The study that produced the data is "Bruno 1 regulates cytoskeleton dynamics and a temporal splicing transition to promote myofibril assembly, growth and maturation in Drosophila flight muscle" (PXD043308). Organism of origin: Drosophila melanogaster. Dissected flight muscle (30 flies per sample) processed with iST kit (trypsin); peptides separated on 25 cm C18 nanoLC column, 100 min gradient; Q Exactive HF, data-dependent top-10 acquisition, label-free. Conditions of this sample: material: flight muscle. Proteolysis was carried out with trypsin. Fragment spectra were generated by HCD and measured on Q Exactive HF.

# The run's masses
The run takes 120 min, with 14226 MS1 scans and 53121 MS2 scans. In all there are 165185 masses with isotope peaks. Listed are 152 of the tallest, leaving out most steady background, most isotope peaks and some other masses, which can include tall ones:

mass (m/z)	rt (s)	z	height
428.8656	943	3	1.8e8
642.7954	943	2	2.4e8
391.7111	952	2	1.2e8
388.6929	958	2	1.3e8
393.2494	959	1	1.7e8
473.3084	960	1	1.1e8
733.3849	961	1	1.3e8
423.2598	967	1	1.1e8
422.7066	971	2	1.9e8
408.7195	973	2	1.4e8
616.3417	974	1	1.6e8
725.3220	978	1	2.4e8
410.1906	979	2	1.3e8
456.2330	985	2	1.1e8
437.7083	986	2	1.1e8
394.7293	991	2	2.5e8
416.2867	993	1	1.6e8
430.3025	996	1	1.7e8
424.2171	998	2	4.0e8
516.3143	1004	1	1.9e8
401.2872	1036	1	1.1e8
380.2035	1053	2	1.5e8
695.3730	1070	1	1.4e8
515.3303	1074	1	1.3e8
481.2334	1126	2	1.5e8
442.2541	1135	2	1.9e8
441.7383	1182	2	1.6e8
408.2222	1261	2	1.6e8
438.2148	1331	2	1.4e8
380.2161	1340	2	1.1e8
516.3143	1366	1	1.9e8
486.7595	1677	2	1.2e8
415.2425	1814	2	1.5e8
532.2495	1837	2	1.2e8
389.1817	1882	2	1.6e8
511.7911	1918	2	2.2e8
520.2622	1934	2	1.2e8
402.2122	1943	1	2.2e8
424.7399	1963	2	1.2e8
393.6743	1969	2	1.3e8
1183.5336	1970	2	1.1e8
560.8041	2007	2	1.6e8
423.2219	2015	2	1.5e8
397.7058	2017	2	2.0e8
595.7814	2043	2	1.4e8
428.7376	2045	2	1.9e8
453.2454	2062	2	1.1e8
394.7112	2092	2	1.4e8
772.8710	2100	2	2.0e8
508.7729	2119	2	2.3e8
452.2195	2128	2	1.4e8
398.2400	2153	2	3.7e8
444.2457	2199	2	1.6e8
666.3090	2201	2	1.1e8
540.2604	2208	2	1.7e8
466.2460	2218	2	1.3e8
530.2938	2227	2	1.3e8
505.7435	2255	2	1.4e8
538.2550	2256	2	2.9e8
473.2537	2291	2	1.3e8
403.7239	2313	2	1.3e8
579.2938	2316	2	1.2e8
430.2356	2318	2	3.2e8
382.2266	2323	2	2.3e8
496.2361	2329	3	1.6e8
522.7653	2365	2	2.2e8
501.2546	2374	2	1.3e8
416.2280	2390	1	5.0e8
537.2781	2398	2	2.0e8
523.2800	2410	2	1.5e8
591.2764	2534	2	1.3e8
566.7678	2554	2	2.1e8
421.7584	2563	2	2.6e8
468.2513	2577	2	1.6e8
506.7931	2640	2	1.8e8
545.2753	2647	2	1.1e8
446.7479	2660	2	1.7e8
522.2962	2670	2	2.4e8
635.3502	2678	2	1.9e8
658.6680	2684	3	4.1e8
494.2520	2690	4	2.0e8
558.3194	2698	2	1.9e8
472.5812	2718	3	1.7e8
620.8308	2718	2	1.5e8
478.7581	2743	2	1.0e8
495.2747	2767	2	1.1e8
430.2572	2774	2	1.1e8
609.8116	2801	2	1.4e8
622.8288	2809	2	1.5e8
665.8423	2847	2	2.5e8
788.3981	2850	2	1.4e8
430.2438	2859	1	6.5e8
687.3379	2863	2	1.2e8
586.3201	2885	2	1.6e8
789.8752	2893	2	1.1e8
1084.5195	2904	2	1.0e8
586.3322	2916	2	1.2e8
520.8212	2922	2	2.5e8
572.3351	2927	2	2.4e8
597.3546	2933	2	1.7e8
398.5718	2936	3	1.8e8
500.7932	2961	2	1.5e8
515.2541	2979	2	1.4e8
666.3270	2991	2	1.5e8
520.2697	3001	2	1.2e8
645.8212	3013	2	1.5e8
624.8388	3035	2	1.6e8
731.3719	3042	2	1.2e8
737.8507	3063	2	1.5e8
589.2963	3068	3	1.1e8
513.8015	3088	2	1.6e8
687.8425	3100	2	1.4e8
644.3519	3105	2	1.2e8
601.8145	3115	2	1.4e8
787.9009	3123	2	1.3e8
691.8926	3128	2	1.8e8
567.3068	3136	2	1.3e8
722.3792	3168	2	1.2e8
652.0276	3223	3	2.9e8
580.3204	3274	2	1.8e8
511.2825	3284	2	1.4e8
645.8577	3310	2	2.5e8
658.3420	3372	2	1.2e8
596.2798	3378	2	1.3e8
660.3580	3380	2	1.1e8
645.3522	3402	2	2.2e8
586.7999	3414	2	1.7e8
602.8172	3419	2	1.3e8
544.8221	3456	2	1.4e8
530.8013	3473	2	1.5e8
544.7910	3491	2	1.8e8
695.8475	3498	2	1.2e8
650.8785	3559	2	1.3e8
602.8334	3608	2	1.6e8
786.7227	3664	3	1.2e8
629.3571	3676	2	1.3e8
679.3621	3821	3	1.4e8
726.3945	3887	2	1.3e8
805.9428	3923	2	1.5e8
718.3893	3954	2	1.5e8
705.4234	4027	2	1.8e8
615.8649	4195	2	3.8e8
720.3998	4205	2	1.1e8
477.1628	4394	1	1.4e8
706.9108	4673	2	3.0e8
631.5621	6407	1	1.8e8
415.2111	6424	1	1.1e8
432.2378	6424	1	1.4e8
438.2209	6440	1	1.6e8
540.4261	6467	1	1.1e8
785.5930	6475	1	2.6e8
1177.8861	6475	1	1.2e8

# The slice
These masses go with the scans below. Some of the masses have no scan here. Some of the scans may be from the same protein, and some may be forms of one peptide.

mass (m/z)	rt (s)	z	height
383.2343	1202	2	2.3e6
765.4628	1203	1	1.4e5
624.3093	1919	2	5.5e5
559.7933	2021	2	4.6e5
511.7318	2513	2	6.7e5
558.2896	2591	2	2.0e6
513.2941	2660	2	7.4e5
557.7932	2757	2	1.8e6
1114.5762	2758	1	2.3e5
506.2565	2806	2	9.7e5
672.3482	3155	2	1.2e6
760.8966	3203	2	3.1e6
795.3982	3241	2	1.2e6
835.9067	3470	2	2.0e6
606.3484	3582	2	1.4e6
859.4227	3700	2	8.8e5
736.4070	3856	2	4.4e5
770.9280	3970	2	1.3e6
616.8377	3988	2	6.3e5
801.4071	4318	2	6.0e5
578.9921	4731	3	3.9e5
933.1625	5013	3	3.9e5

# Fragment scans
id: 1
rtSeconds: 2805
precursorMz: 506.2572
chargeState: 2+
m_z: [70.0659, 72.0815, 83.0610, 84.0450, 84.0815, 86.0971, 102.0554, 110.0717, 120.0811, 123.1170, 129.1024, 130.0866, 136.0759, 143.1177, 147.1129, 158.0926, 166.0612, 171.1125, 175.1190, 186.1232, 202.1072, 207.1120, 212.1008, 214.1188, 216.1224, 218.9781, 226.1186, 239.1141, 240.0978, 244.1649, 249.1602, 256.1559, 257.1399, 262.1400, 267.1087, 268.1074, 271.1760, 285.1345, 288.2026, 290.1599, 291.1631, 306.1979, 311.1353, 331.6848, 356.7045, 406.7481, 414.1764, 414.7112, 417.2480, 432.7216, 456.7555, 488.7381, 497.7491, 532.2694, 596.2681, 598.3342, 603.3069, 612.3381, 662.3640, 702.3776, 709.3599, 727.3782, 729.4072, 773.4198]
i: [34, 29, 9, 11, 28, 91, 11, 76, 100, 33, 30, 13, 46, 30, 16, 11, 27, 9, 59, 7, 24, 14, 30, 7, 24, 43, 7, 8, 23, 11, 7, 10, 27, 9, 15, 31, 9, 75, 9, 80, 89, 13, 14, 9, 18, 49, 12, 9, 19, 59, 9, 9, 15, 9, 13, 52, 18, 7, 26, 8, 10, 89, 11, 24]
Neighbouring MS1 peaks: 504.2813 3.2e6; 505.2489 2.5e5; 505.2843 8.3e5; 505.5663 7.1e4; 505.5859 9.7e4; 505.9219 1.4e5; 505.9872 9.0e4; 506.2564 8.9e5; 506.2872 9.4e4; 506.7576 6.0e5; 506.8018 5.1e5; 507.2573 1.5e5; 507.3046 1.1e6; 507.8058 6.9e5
Peak identities:
immonium E-18	84.0450
immonium L/I	86.0971
immonium E	102.0554
immonium H	110.0717
immonium F	120.0811
immonium Y	136.0759
y1-17	158.0926
y1	175.1190
internal-HE-28	239.1141
a2	257.1399
internal-HE	267.1087
y2-17	271.1760
b2	285.1345
y2	288.2026
b3	414.1764
y6^2	432.7216
y4	598.3342
y5-18	709.3599
y5	727.3782
Proposed sequence: FHEFYIR
Confidence: almost certain, 99%
Not ruled out: -

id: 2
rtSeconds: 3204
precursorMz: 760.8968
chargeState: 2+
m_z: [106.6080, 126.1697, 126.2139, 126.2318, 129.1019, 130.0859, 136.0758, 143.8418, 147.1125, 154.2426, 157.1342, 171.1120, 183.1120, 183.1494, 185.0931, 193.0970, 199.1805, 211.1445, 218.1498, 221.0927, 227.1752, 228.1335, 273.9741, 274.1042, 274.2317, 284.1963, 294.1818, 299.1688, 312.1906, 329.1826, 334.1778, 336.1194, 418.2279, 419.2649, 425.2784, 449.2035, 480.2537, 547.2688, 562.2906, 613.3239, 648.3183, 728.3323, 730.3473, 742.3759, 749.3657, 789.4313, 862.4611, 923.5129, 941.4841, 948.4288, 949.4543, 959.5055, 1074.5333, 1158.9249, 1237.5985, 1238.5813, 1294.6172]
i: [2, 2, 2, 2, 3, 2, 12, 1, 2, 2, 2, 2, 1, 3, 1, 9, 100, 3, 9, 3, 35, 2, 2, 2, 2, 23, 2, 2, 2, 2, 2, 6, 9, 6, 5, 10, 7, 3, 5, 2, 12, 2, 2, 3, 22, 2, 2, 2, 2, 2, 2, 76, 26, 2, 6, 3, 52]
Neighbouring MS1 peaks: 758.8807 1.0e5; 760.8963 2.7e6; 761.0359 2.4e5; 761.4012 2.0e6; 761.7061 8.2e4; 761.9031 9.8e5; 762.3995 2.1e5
Peak identities:
y1-18	129.1019
y1-17	130.0859
immonium Y	136.0758
y1	147.1125
internal-IG	171.1120
internal-PI-28	183.1494
internal-GY-28	193.0970
a2	199.1805
internal-PI	211.1445
y2	218.1498
internal-GY	221.0927
b2	227.1752
b3	284.1963
internal-PIT-18	294.1818
internal-PIT	312.1906
y3-18	329.1826
internal-IGY	334.1778
internal-GYD	336.1194
y4	418.2279
internal-IGYD	449.2035
y9^2	480.2537
y5	547.2688
b5	562.2906
y6	648.3183
y7	749.3657
y8	862.4611
y9-18	941.4841
y9	959.5055
y10	1074.5333
y11	1237.5985
y12	1294.6172
Proposed sequence: IIGYDPITTEAEAK
Confidence: almost certain, 99%
Not ruled out: -

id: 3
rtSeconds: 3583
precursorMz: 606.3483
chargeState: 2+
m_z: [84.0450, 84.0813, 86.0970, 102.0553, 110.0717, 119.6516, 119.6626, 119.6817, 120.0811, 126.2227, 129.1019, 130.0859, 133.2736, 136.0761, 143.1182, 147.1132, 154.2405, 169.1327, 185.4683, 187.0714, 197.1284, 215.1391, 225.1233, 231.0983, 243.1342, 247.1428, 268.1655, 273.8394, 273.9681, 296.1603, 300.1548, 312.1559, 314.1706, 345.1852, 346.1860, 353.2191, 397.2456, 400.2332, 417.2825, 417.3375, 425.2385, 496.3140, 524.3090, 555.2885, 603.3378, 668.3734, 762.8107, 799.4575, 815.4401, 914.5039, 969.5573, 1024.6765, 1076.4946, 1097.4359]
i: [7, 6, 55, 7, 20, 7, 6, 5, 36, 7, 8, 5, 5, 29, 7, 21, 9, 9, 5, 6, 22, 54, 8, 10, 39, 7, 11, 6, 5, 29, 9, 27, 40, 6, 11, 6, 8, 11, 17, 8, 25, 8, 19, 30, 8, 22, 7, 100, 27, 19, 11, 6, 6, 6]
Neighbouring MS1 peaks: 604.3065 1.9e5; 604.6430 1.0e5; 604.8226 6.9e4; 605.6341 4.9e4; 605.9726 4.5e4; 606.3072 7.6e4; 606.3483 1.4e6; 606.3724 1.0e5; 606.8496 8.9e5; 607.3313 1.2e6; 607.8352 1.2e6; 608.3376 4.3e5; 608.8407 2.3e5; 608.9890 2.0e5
Peak identities:
immonium E-18	84.0450
immonium K-17	84.0813
immonium L/I	86.0970
a1	102.0553
y1-18	129.1019
y1-17	130.0859
y1	147.1132
internal-VP-28	169.1327
internal-VP	197.1284
a2	215.1391
b2-18	225.1233
b2	243.1342
internal-AVP	268.1655
b3-18	296.1603
internal-PVD	312.1559
b3	314.1706
y7^2	400.2332
internal-PVDL	425.2385
internal-PVDLV	524.3090
y5	603.3378
y7	799.4575
y9	969.5573
Proposed sequence: ELAVPVDLVEK
Confidence: almost certain, 99%
Not ruled out: -

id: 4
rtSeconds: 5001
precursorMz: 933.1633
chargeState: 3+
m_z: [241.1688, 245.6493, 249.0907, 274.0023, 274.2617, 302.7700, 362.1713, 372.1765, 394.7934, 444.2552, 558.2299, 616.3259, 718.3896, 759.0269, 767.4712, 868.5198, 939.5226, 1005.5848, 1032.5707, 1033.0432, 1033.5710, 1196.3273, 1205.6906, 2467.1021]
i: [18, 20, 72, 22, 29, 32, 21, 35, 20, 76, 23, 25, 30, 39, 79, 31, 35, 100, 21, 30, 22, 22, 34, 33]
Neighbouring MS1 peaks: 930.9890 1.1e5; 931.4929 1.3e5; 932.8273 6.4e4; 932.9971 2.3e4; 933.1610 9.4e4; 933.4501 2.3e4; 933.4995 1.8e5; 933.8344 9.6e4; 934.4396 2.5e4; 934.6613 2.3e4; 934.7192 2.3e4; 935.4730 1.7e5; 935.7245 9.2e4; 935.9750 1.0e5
Peak identities:
b2	249.0907
b3	362.1713
internal-LEE	372.1765
y4	444.2552
y7	767.4712
y8	868.5198
y17^2	939.5226
y9	1005.5848
y18^2	1032.5707
y11	1205.6906
Proposed sequence: M(+15.99)TLEEIWPLADYITVHTPLIPATR as its M+1 isotope
Confidence: highly likely, 90%
Not ruled out: -

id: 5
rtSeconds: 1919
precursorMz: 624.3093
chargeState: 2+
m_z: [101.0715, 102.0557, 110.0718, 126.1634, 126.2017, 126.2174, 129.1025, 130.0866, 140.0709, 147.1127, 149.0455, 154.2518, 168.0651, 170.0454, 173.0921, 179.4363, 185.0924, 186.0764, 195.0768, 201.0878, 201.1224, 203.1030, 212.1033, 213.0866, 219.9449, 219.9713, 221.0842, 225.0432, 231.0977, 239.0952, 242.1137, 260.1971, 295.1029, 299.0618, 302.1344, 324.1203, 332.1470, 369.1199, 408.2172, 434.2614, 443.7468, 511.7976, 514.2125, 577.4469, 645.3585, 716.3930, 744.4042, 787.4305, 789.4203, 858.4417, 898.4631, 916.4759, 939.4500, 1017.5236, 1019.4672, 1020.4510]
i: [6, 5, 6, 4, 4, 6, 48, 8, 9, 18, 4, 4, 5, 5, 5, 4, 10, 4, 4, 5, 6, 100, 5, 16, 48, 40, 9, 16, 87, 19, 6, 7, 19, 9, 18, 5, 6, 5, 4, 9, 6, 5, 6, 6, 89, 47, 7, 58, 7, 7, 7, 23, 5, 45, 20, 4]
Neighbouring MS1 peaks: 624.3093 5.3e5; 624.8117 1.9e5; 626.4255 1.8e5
Peak identities:
immonium E	102.0557
y1-18	129.1025
y1-17	130.0866
y1	147.1127
internal-EA-28	173.0921
internal-EA	201.0878
internal-SL	201.1224
a2	203.1030
internal-PN	212.1033
b2-18	213.0866
b2	231.0977
y2	260.1971
internal-TEA	302.1344
b3	332.1470
y4	434.2614
b5-18	514.2125
y6	645.3585
y7	716.3930
y8	787.4305
y9-18	898.4631
y9	916.4759
y10	1017.5236
Proposed sequence: TETEAAPNSSLK
Confidence: almost certain, 99%
Not ruled out: -

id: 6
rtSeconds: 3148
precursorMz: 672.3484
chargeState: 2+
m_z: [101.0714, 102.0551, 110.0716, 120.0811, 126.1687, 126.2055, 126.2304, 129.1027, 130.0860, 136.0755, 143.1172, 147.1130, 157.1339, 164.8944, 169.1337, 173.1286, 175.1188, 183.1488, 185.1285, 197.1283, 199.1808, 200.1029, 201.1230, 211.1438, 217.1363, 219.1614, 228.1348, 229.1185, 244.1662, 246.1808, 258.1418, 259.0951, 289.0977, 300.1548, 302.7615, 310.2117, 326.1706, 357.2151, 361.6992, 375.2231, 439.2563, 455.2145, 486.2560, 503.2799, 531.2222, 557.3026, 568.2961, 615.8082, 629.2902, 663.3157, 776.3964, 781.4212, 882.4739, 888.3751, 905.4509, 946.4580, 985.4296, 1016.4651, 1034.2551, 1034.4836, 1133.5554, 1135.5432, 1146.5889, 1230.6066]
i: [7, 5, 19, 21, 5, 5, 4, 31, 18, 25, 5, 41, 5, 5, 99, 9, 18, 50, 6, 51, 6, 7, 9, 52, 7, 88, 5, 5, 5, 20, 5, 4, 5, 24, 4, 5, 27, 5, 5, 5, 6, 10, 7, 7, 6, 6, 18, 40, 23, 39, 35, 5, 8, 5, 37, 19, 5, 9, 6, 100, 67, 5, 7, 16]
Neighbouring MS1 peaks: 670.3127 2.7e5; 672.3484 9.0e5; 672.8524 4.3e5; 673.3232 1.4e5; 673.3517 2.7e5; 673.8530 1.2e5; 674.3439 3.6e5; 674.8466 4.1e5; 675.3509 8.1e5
Peak identities:
immonium Q	101.0714
immonium E	102.0551
y1-18	129.1027
y1-17	130.0860
y1	147.1130
internal-PV-28	169.1337
a2	183.1488
internal-PV	197.1283
internal-VE-28	201.1230
b2	211.1438
internal-VE	229.1185
y2	246.1808
internal-EE	259.0951
internal-C(+57.02)Q	289.0977
b3	310.2117
internal-PVE	326.1706
y3-18	357.2151
y3	375.2231
b4	439.2563
internal-PVEE	455.2145
y4-17	486.2560
y4	503.2799
internal-ELC(+57.02)Q	531.2222
b5	568.2961
y10^2	615.8082
y5	663.3157
y6	776.3964
y7	905.4509
y8-18	1016.4651
y8	1034.4836
y9	1133.5554
y10	1230.6066
Proposed sequence: LPVEELC(+57.02)QEVK
Confidence: almost certain, 99%
Not ruled out: -

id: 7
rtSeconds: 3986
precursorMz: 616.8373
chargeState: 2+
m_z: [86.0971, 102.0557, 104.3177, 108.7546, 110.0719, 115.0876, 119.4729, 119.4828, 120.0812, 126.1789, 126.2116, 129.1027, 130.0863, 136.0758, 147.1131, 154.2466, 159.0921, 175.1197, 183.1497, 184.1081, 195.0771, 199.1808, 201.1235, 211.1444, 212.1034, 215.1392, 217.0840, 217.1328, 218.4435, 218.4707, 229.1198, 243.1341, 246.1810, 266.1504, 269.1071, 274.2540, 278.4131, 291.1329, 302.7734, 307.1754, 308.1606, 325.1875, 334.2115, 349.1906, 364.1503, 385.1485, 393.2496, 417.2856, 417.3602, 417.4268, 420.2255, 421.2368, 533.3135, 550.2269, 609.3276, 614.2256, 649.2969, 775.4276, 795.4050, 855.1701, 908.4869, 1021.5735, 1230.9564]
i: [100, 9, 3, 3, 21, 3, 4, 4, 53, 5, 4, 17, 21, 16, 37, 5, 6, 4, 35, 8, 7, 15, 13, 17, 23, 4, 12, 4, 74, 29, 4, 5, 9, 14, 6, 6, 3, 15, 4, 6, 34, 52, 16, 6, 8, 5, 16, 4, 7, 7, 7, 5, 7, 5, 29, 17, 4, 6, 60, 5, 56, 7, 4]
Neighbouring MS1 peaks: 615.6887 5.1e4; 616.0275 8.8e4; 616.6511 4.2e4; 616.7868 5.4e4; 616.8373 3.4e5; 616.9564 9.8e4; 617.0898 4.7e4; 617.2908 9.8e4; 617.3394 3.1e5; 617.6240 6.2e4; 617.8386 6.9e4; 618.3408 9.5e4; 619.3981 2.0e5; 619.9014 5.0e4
Peak identities:
immonium L/I	86.0971
immonium E	102.0557
immonium F	120.0812
y1-18	129.1027
y1-17	130.0863
y1	147.1131
immonium W	159.0921
internal-PI-28	183.1497
a2	184.1081
b2-17	195.0771
internal-PI	211.1444
b2	212.1034
internal-SE	217.0840
y2	246.1810
b3-18	307.1754
b3-17	308.1606
b3	325.1875
internal-SEF	364.1503
y3	393.2496
internal-WSEF	550.2269
y5	609.3276
y6	795.4050
y7	908.4869
y8	1021.5735
Proposed sequence: NPIIWSEFVK
Confidence: almost certain, 99%
Not ruled out: -
Likely co-fragmented peptide: MHDTEPFSEELLAAMK, 3+, precursor 616.96. Ions: b2 269.1071, y3 349.1906, y4 420.2255, y5 533.3135, b5 614.2256

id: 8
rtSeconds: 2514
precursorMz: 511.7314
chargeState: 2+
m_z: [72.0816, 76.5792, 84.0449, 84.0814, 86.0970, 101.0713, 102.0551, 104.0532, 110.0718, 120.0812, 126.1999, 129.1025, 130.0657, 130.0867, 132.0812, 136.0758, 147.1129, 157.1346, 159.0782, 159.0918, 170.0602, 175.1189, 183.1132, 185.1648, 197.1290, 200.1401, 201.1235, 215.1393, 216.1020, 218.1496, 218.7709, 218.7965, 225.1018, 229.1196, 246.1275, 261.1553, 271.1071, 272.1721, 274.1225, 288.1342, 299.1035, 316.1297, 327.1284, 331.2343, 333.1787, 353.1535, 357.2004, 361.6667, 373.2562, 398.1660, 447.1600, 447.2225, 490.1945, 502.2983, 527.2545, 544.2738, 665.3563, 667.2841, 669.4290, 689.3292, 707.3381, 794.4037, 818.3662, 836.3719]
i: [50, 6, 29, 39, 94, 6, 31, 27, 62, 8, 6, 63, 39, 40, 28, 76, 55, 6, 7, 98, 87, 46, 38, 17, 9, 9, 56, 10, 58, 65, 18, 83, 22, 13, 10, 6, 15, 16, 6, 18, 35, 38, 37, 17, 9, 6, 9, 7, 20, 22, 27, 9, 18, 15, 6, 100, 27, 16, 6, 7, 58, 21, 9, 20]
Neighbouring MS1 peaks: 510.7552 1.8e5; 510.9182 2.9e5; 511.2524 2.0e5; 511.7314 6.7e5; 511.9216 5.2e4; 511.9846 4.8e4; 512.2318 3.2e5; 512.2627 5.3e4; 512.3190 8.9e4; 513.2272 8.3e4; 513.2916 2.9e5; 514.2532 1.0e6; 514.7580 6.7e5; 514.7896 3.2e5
Peak identities:
immonium E-18	84.0449
immonium K-17	84.0814
immonium E	102.0551
y1-18	129.1025
y1-17	130.0867
immonium Y	136.0758
y1	147.1129
immonium W	159.0918
y2-18	200.1401
y2-17	201.1235
y2	218.1496
a2	288.1342
b2	316.1297
internal-PND	327.1284
y3	333.1787
internal-PNDA	398.1660
y4	447.2225
internal-YPND	490.1945
y5-17	527.2545
y5	544.2738
y6-18	689.3292
y6	707.3381
y7-18	818.3662
y7	836.3719
Proposed sequence: WEYPNDAK
Confidence: almost certain, 99%
Not ruled out: -

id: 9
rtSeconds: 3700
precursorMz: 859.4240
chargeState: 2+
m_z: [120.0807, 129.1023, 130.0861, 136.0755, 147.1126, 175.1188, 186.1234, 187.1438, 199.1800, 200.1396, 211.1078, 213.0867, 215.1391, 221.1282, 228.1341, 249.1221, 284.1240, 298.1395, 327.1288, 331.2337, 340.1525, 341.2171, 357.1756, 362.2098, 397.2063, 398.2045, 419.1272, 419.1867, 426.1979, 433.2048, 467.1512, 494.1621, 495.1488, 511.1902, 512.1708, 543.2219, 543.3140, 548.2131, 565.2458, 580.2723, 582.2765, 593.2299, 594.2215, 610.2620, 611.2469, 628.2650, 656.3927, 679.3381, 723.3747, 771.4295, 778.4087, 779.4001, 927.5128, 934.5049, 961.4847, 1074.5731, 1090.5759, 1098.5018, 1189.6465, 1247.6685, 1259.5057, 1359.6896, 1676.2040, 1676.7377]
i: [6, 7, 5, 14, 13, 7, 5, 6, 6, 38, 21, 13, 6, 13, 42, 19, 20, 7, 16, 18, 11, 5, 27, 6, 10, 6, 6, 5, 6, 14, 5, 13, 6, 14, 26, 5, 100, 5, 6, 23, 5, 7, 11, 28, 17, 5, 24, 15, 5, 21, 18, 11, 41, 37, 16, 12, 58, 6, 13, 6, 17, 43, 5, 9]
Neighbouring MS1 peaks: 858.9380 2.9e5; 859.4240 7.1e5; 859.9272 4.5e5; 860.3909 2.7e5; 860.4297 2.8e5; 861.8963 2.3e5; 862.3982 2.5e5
Peak identities:
y1-18	129.1023
y1-17	130.0861
immonium Y	136.0755
y1	147.1126
internal-PDA	284.1240
y3	331.2337
internal-IPDA	397.2063
b6-18	511.1902
b6-17	512.1708
y5	543.3140
b7-18	610.2620
b7-17	611.2469
b7	628.2650
y6	656.3927
y7	771.4295
y9	927.5128
y10	1090.5759
y11	1189.6465
Proposed sequence: EGGGNNVYGVDIPDALK
Confidence: almost certain, 99%
Not ruled out: -

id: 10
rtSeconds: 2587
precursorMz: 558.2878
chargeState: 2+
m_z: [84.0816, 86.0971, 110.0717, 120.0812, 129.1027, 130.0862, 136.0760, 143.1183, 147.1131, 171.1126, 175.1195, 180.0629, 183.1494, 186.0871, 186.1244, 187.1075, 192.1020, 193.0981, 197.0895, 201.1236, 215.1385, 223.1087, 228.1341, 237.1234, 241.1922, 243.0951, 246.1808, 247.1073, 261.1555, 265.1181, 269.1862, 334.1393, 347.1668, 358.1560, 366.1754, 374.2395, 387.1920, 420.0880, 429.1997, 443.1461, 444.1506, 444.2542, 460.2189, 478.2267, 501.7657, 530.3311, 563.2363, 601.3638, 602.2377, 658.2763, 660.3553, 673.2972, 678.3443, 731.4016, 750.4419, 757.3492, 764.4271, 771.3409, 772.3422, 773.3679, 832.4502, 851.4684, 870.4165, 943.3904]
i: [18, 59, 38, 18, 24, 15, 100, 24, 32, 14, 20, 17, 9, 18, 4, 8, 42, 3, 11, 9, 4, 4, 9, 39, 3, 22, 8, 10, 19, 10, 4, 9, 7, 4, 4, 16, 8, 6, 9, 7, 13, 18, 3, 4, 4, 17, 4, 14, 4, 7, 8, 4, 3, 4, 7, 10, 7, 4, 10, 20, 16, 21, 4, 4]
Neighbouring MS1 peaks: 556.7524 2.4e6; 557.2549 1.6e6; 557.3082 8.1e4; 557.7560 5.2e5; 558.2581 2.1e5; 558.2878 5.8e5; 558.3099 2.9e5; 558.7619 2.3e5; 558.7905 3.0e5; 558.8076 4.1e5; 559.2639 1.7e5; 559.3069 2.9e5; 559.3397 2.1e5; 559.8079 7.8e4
Peak identities:
immonium K-17	84.0816
immonium L/I	86.0971
y1-18	129.1027
y1-17	130.0862
immonium Y	136.0760
y1	147.1131
internal-IN	228.1341
a2	237.1234
b2-18	247.1073
y2	261.1555
b2	265.1181
b3-18	334.1393
y3	374.2395
y5	530.3311
y6	601.3638
y7	764.4271
y8	851.4684
Proposed sequence: YTSYAGVINK
Confidence: highly likely, 90%
Not ruled out: -

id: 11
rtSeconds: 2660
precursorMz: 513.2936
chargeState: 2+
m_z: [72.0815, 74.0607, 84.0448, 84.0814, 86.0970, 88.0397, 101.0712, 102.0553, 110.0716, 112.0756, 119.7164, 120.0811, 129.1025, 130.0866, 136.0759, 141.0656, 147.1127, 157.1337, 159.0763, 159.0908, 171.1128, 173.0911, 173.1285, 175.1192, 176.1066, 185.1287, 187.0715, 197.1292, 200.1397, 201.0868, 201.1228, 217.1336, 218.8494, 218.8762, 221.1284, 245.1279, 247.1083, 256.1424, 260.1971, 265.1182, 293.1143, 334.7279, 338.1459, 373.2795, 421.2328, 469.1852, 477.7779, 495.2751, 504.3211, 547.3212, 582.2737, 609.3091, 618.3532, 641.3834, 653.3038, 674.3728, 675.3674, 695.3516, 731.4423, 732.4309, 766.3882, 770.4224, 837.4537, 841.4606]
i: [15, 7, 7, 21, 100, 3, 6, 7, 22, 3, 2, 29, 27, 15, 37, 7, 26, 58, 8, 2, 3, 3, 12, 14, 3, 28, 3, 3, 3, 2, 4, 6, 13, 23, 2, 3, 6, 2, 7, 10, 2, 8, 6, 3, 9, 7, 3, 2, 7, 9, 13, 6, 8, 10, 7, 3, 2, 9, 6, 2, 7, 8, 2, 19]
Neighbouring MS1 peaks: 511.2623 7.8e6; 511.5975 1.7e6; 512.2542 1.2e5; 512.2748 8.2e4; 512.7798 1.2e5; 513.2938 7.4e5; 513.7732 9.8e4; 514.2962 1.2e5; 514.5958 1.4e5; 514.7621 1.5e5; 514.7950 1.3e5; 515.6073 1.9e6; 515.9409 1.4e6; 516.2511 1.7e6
Peak identities:
immonium E-18	84.0448
immonium K-17	84.0814
immonium L/I	86.0970
immonium E	102.0553
immonium H	110.0716
y1-18	129.1025
y1-17	130.0866
y1	147.1127
a2	157.1337
internal-AE-28	173.0911
b2	185.1287
internal-AE	201.0868
y2	260.1971
internal-AEH	338.1459
y3	373.2795
y7^2	421.2328
internal-AEHM	469.1852
y8^2	477.7779
internal-HMLL	495.2751
y4	504.3211
y5	641.3834
b6	653.3038
b7	766.3882
y6	770.4224
y7	841.4606
Proposed sequence: ALAEHMLLK
Confidence: almost certain, 99%
Not ruled out: -

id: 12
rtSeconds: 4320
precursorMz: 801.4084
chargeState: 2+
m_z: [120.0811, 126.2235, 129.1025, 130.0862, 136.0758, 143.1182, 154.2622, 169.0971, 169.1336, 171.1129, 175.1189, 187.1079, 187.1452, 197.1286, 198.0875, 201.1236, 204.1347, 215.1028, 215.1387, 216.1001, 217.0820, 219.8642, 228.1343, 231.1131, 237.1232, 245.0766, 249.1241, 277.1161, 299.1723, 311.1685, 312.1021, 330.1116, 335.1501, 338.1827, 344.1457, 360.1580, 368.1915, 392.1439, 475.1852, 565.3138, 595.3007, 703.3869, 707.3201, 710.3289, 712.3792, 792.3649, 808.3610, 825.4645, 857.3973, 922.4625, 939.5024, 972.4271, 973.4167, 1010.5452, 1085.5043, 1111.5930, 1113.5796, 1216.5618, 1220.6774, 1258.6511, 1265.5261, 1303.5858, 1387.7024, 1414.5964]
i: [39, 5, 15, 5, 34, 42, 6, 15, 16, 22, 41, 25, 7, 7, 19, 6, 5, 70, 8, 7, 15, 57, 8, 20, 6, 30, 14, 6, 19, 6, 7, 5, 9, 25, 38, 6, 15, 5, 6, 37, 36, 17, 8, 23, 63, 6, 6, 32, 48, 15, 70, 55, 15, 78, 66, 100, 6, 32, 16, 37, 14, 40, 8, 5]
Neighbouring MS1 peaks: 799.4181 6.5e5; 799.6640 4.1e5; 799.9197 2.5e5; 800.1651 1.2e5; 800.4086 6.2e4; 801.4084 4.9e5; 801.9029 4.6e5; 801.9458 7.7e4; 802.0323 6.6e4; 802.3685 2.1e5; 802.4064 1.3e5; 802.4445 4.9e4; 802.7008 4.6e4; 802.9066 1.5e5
Peak identities:
immonium F	120.0811
immonium Y	136.0758
y1	175.1189
a2	187.1079
b2	215.1028
internal-DE-28	217.0820
internal-NL	228.1343
internal-FT-18	231.1131
internal-DE	245.0766
internal-FT	249.1241
internal-EF	277.1161
internal-ANL	299.1723
y2	338.1827
b3	344.1457
internal-DEF	392.1439
y4	565.3138
y5	712.3792
y6	825.4645
y7	939.5024
y8	1010.5452
y9	1111.5930
y10	1258.6511
y11	1387.7024
Proposed sequence: VDEFTANLFNIYR
Confidence: highly likely, 90%
Not ruled out: -

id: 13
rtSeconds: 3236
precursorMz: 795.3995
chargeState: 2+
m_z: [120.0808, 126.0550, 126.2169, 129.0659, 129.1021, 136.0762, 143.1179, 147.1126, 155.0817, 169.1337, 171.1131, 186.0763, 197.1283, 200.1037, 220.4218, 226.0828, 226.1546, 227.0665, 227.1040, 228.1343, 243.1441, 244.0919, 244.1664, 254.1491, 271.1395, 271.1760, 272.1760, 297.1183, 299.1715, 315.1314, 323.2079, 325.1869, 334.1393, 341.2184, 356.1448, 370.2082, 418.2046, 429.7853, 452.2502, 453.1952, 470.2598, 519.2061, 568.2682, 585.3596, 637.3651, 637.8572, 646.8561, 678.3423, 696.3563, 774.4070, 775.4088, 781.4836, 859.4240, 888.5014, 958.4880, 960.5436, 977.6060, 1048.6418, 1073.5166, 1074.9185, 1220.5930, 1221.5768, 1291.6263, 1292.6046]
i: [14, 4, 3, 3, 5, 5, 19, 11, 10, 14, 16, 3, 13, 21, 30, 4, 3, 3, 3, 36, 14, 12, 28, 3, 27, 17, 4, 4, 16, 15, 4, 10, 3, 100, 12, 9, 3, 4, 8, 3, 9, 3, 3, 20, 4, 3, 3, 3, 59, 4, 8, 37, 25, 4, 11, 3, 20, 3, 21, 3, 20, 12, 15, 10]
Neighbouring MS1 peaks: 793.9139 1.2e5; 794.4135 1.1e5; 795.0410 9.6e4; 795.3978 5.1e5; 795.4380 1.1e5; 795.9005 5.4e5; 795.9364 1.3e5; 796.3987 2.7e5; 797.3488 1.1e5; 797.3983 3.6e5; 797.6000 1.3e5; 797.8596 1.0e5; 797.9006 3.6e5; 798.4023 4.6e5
Peak identities:
immonium F	120.0808
internal-AG	129.0659
y1-18	129.1021
immonium Y	136.0762
a2	143.1179
y1	147.1126
b2	171.1131
internal-AGA	200.1037
y2-18	226.1546
internal-PE	227.1040
b3	228.1343
y2	244.1664
internal-AGAA	271.1395
a4	271.1760
b4	299.1715
y3-18	323.2079
internal-AFD	334.1393
y3	341.2184
internal-PEE	356.1448
b5	370.2082
y4-18	452.2502
internal-PEEP	453.1952
y4	470.2598
internal-YPEE	519.2061
y6-18	678.3423
y6	696.3563
y7	859.4240
y8	958.4880
y9	1073.5166
y10	1220.5930
y11	1291.6263
Proposed sequence: VAGAAFDVYPEEPPK
Confidence: almost certain, 99%
Not ruled out: -

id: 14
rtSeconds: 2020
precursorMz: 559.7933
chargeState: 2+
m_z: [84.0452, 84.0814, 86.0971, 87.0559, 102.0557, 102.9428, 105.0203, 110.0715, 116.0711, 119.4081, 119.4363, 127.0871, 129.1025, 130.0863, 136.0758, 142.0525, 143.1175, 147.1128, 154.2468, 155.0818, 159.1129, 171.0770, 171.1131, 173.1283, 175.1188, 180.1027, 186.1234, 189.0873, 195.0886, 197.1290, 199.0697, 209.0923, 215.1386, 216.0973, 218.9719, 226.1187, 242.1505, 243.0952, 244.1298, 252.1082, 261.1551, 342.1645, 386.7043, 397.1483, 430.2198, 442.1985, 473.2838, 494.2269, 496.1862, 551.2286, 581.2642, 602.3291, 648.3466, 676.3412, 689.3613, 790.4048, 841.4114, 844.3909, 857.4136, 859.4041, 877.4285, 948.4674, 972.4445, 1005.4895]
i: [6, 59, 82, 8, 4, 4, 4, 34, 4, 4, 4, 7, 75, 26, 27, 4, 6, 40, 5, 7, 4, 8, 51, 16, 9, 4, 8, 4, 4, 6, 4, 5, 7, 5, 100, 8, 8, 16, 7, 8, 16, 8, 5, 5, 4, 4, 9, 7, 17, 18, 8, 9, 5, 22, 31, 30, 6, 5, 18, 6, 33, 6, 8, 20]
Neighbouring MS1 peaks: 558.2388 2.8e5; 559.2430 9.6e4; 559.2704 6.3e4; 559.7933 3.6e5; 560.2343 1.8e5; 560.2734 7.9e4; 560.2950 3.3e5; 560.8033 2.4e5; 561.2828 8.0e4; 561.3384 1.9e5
Peak identities:
immonium E-18	84.0452
immonium L/I	86.0971
immonium E	102.0557
a2	143.1175
b2	171.1131
y1	175.1188
internal-GAS	216.0973
b3	242.1505
y7-18^2	386.7043
y8-18^2	430.2198
y4	473.2838
y5	602.3291
y6	689.3613
y7	790.4048
y8	877.4285
y9	948.4674
y10	1005.4895
Proposed sequence: LGASTSEAQVR
Confidence: almost certain, 99%
Not ruled out: -

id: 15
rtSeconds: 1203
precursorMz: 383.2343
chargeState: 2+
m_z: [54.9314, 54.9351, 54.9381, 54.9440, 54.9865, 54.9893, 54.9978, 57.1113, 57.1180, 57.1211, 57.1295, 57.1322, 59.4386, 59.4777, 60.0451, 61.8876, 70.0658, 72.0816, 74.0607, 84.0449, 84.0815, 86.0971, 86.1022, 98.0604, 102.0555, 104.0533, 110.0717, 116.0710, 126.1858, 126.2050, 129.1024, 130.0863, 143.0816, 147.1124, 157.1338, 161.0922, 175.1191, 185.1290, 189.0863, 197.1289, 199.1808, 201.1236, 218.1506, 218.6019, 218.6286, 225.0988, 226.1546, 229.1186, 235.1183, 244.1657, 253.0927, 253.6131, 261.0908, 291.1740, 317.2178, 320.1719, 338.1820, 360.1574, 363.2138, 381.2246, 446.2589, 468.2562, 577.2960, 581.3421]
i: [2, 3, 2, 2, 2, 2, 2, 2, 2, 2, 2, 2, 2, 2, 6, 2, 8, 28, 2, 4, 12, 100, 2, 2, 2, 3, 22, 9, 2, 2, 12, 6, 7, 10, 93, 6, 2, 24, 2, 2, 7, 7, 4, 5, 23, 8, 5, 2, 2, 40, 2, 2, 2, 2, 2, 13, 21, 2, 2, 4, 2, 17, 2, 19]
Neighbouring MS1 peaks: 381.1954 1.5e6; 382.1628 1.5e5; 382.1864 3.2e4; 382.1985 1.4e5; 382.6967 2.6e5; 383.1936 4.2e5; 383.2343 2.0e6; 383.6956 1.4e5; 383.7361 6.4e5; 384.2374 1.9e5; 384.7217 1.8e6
Peak identities:
immonium S	60.0451
immonium P	70.0658
immonium K-17	84.0815
immonium L/I	86.0971
immonium H	110.0717
y1-18	129.1024
y1-17	130.0863
y1	147.1124
a2	157.1338
b2	185.1290
internal-IS	201.1236
internal-SH	225.0988
y2-18	226.1546
internal-HP	235.1183
y2	244.1657
y5^2	291.1740
internal-ISH-18	320.1719
internal-ISH	338.1820
y3-18	363.2138
y3	381.2246
y4	468.2562
y5	581.3421
Proposed sequence: ALISHPK
Confidence: almost certain, 98%
Not ruled out: -

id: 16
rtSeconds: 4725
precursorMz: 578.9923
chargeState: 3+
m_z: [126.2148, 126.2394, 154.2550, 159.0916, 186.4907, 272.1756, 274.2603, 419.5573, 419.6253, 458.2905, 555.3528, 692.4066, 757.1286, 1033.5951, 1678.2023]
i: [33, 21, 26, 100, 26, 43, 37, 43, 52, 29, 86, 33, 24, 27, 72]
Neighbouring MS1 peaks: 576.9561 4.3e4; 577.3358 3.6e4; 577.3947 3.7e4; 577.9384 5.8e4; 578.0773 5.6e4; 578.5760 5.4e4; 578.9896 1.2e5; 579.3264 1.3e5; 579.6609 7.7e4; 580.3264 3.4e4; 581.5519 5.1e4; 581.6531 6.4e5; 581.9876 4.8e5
Peak identities:
immonium W	159.0916
y4	458.2905
y5	555.3528
y6	692.4066
y9	1033.5951
Proposed sequence: SAWILMDLIHPPLTK
Confidence: highly likely, 90%
Not ruled out: -

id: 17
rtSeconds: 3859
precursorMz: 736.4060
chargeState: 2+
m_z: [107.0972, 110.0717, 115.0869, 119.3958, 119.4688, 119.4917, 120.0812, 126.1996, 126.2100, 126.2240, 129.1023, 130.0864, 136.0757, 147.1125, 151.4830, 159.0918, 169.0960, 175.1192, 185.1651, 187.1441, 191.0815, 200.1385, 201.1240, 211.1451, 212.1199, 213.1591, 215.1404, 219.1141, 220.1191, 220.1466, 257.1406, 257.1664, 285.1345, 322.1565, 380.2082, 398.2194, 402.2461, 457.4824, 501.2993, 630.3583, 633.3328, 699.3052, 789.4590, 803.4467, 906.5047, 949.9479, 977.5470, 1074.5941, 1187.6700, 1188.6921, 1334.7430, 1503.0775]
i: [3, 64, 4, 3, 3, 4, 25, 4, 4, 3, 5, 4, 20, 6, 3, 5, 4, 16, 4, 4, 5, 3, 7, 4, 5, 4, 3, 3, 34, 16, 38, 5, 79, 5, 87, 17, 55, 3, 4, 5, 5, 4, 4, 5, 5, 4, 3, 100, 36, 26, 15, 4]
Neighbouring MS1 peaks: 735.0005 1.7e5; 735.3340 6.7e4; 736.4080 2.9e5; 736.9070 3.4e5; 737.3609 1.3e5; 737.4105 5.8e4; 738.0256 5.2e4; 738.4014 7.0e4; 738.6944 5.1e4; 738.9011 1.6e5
Peak identities:
immonium H	110.0717
immonium F	120.0812
immonium Y	136.0757
internal-PA	169.0960
y1	175.1192
internal-LP	211.1451
a2	257.1406
b2	285.1345
b3-18	380.2082
b3	398.2194
y4	402.2461
y6	630.3583
y8	906.5047
y9	977.5470
y10	1074.5941
y11	1187.6700
y12	1334.7430
Proposed sequence: HFLPAYILDGVAR
Confidence: almost certain, 99%
Not ruled out: -

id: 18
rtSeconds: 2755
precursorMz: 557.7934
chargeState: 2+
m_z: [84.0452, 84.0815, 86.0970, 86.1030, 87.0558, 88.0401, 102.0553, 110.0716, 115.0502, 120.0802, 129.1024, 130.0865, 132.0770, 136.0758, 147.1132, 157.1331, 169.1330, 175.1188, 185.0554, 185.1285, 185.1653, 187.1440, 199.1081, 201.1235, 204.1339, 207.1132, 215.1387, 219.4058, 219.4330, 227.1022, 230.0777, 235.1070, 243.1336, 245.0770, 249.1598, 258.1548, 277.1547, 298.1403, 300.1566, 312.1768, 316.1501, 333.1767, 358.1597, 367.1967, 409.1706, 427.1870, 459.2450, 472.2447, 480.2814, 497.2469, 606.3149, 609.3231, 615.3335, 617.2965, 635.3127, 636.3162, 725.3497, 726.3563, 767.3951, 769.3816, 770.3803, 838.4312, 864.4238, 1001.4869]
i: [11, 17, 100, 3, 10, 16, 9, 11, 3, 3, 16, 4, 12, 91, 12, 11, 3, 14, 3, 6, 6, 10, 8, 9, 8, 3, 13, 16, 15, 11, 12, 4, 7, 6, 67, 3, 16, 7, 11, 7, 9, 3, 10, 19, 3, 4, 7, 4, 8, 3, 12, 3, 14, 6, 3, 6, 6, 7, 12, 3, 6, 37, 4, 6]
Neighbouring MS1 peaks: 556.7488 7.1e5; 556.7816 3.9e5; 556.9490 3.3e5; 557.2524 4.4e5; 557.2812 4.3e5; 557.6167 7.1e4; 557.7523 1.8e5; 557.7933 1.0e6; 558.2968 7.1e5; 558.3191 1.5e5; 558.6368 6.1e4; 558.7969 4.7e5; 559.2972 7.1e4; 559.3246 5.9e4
Peak identities:
immonium E-18	84.0452
immonium K-17	84.0815
immonium L/I	86.0970
immonium E	102.0553
y1-18	129.1024
y1-17	130.0865
immonium Y	136.0758
y1	147.1132
y2	204.1339
internal-YA-28	207.1132
internal-EL-28	215.1387
internal-YA	235.1070
internal-EL	243.1336
a2	249.1598
b2	277.1547
y3	367.1967
y4	480.2814
y5	609.3231
b6-18	617.2965
y7	767.3951
y8	838.4312
y9	1001.4869
Proposed sequence: LYAGTELYGK
Confidence: almost certain, 99%
Not ruled out: -

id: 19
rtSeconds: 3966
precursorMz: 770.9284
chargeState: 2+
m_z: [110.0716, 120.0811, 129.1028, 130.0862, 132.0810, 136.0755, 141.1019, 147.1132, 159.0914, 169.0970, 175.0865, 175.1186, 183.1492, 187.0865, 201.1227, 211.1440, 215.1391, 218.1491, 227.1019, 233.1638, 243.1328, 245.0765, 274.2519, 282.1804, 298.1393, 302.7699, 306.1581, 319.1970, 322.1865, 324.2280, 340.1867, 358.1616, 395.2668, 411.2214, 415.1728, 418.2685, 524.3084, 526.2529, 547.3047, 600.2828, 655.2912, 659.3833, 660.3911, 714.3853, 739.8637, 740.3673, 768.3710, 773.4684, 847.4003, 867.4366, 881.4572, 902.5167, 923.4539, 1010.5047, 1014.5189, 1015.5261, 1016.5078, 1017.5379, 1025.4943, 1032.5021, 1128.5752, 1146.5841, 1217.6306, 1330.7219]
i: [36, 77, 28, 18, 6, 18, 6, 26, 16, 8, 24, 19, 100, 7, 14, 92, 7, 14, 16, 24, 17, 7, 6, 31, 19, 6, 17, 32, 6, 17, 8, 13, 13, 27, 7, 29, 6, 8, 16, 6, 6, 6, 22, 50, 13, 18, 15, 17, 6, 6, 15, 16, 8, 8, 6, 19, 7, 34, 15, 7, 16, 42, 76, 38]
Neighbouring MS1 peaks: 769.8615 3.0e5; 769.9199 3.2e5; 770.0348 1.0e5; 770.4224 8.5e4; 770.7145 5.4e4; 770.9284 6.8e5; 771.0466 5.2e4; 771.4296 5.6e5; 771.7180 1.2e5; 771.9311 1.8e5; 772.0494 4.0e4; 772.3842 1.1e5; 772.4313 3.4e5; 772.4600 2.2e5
Peak identities:
y1-18	129.1028
y1-17	130.0862
y1	147.1132
a2	183.1492
y2-17	201.1227
b2	211.1440
internal-EL-28	215.1391
y2	218.1491
internal-EL	243.1328
internal-ED	245.0765
internal-PLA	282.1804
y3	319.1970
b3	324.2280
internal-DEL	358.1616
b4	395.2668
internal-PLAE	411.2214
y4	418.2685
b5	524.3084
internal-PLAED	526.2529
y5	547.3047
internal-PLAEDE	655.2912
y6	660.3911
y13^2	714.3853
b7	768.3710
y7	773.4684
b8	881.4572
y8	902.5167
y9	1017.5379
y10-18	1128.5752
y10	1146.5841
y11	1217.6306
y12	1330.7219
Proposed sequence: LPLAEDELLEVTAK
Confidence: almost certain, 99%
Not ruled out: -

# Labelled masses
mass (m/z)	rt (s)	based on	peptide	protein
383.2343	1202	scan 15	ALISHPK	Phgdh
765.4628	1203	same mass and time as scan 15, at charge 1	ALISHPK	Phgdh
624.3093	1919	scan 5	TETEAAPNSSLK	CG5065
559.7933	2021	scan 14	LGASTSEAQVR	Phgdh
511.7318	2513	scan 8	WEYPNDAK	Obp99a
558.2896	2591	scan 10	YTSYAGVINK	Phgdh
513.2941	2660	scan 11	ALAEHMLLK	CG5065
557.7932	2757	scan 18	LYAGTELYGK	Phgdh
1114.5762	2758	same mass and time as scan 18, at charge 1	LYAGTELYGK	Phgdh
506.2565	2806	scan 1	FHEFYIR	Gss2
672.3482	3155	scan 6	LPVEELC(+57.02)QEVK	Phgdh
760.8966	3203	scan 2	IIGYDPITTEAEAK	Phgdh
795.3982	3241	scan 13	VAGAAFDVYPEEPPK	Phgdh
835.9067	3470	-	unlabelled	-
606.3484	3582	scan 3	ELAVPVDLVEK	Obp99a
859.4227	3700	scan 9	EGGGNNVYGVDIPDALK	Gss2
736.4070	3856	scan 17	HFLPAYILDGVAR	CG5065
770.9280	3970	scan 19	LPLAEDELLEVTAK	Gss2
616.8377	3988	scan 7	NPIIWSEFVK	CG5065
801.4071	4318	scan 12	VDEFTANLFNIYR	Gss2
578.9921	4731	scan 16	SAWILMDLIHPPLTK	Gss2
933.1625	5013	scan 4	M(+15.99)TLEEIWPLADYITVHTPLIPATR as its M+1 isotope	Phgdh

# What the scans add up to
- Scans 1, 9, 12, 16 and 19: 5 peptides of Glutathione synthetase (Gss2, Q86B44). These scans cover residues 16-29, 103-115, 298-304, 446-462 and 470-484 of its 562 residues.
- Scans 2, 4, 6, 10, 13, 14, 15 and 18: 8 peptides of GH03305p (Phgdh, Q9VKI8). These scans cover residues 35-45, 137-146, 171-184, 191-214, 254-268, 274-280, 287-297 and 316-325 of its 332 residues.
- Scans 3 and 8: 2 peptides of General odorant-binding protein 99a (Obp99a, Q9VAJ4). These scans cover residues 36-46 and 50-57 of its 142 residues.
- Scans 5, 7, 11 and 17: 4 peptides of Putative fatty acyl-CoA reductase CG5065 (CG5065, A1ZAI5). These scans cover residues 9-20, 324-332, 426-435 and 472-484 of its 625 residues.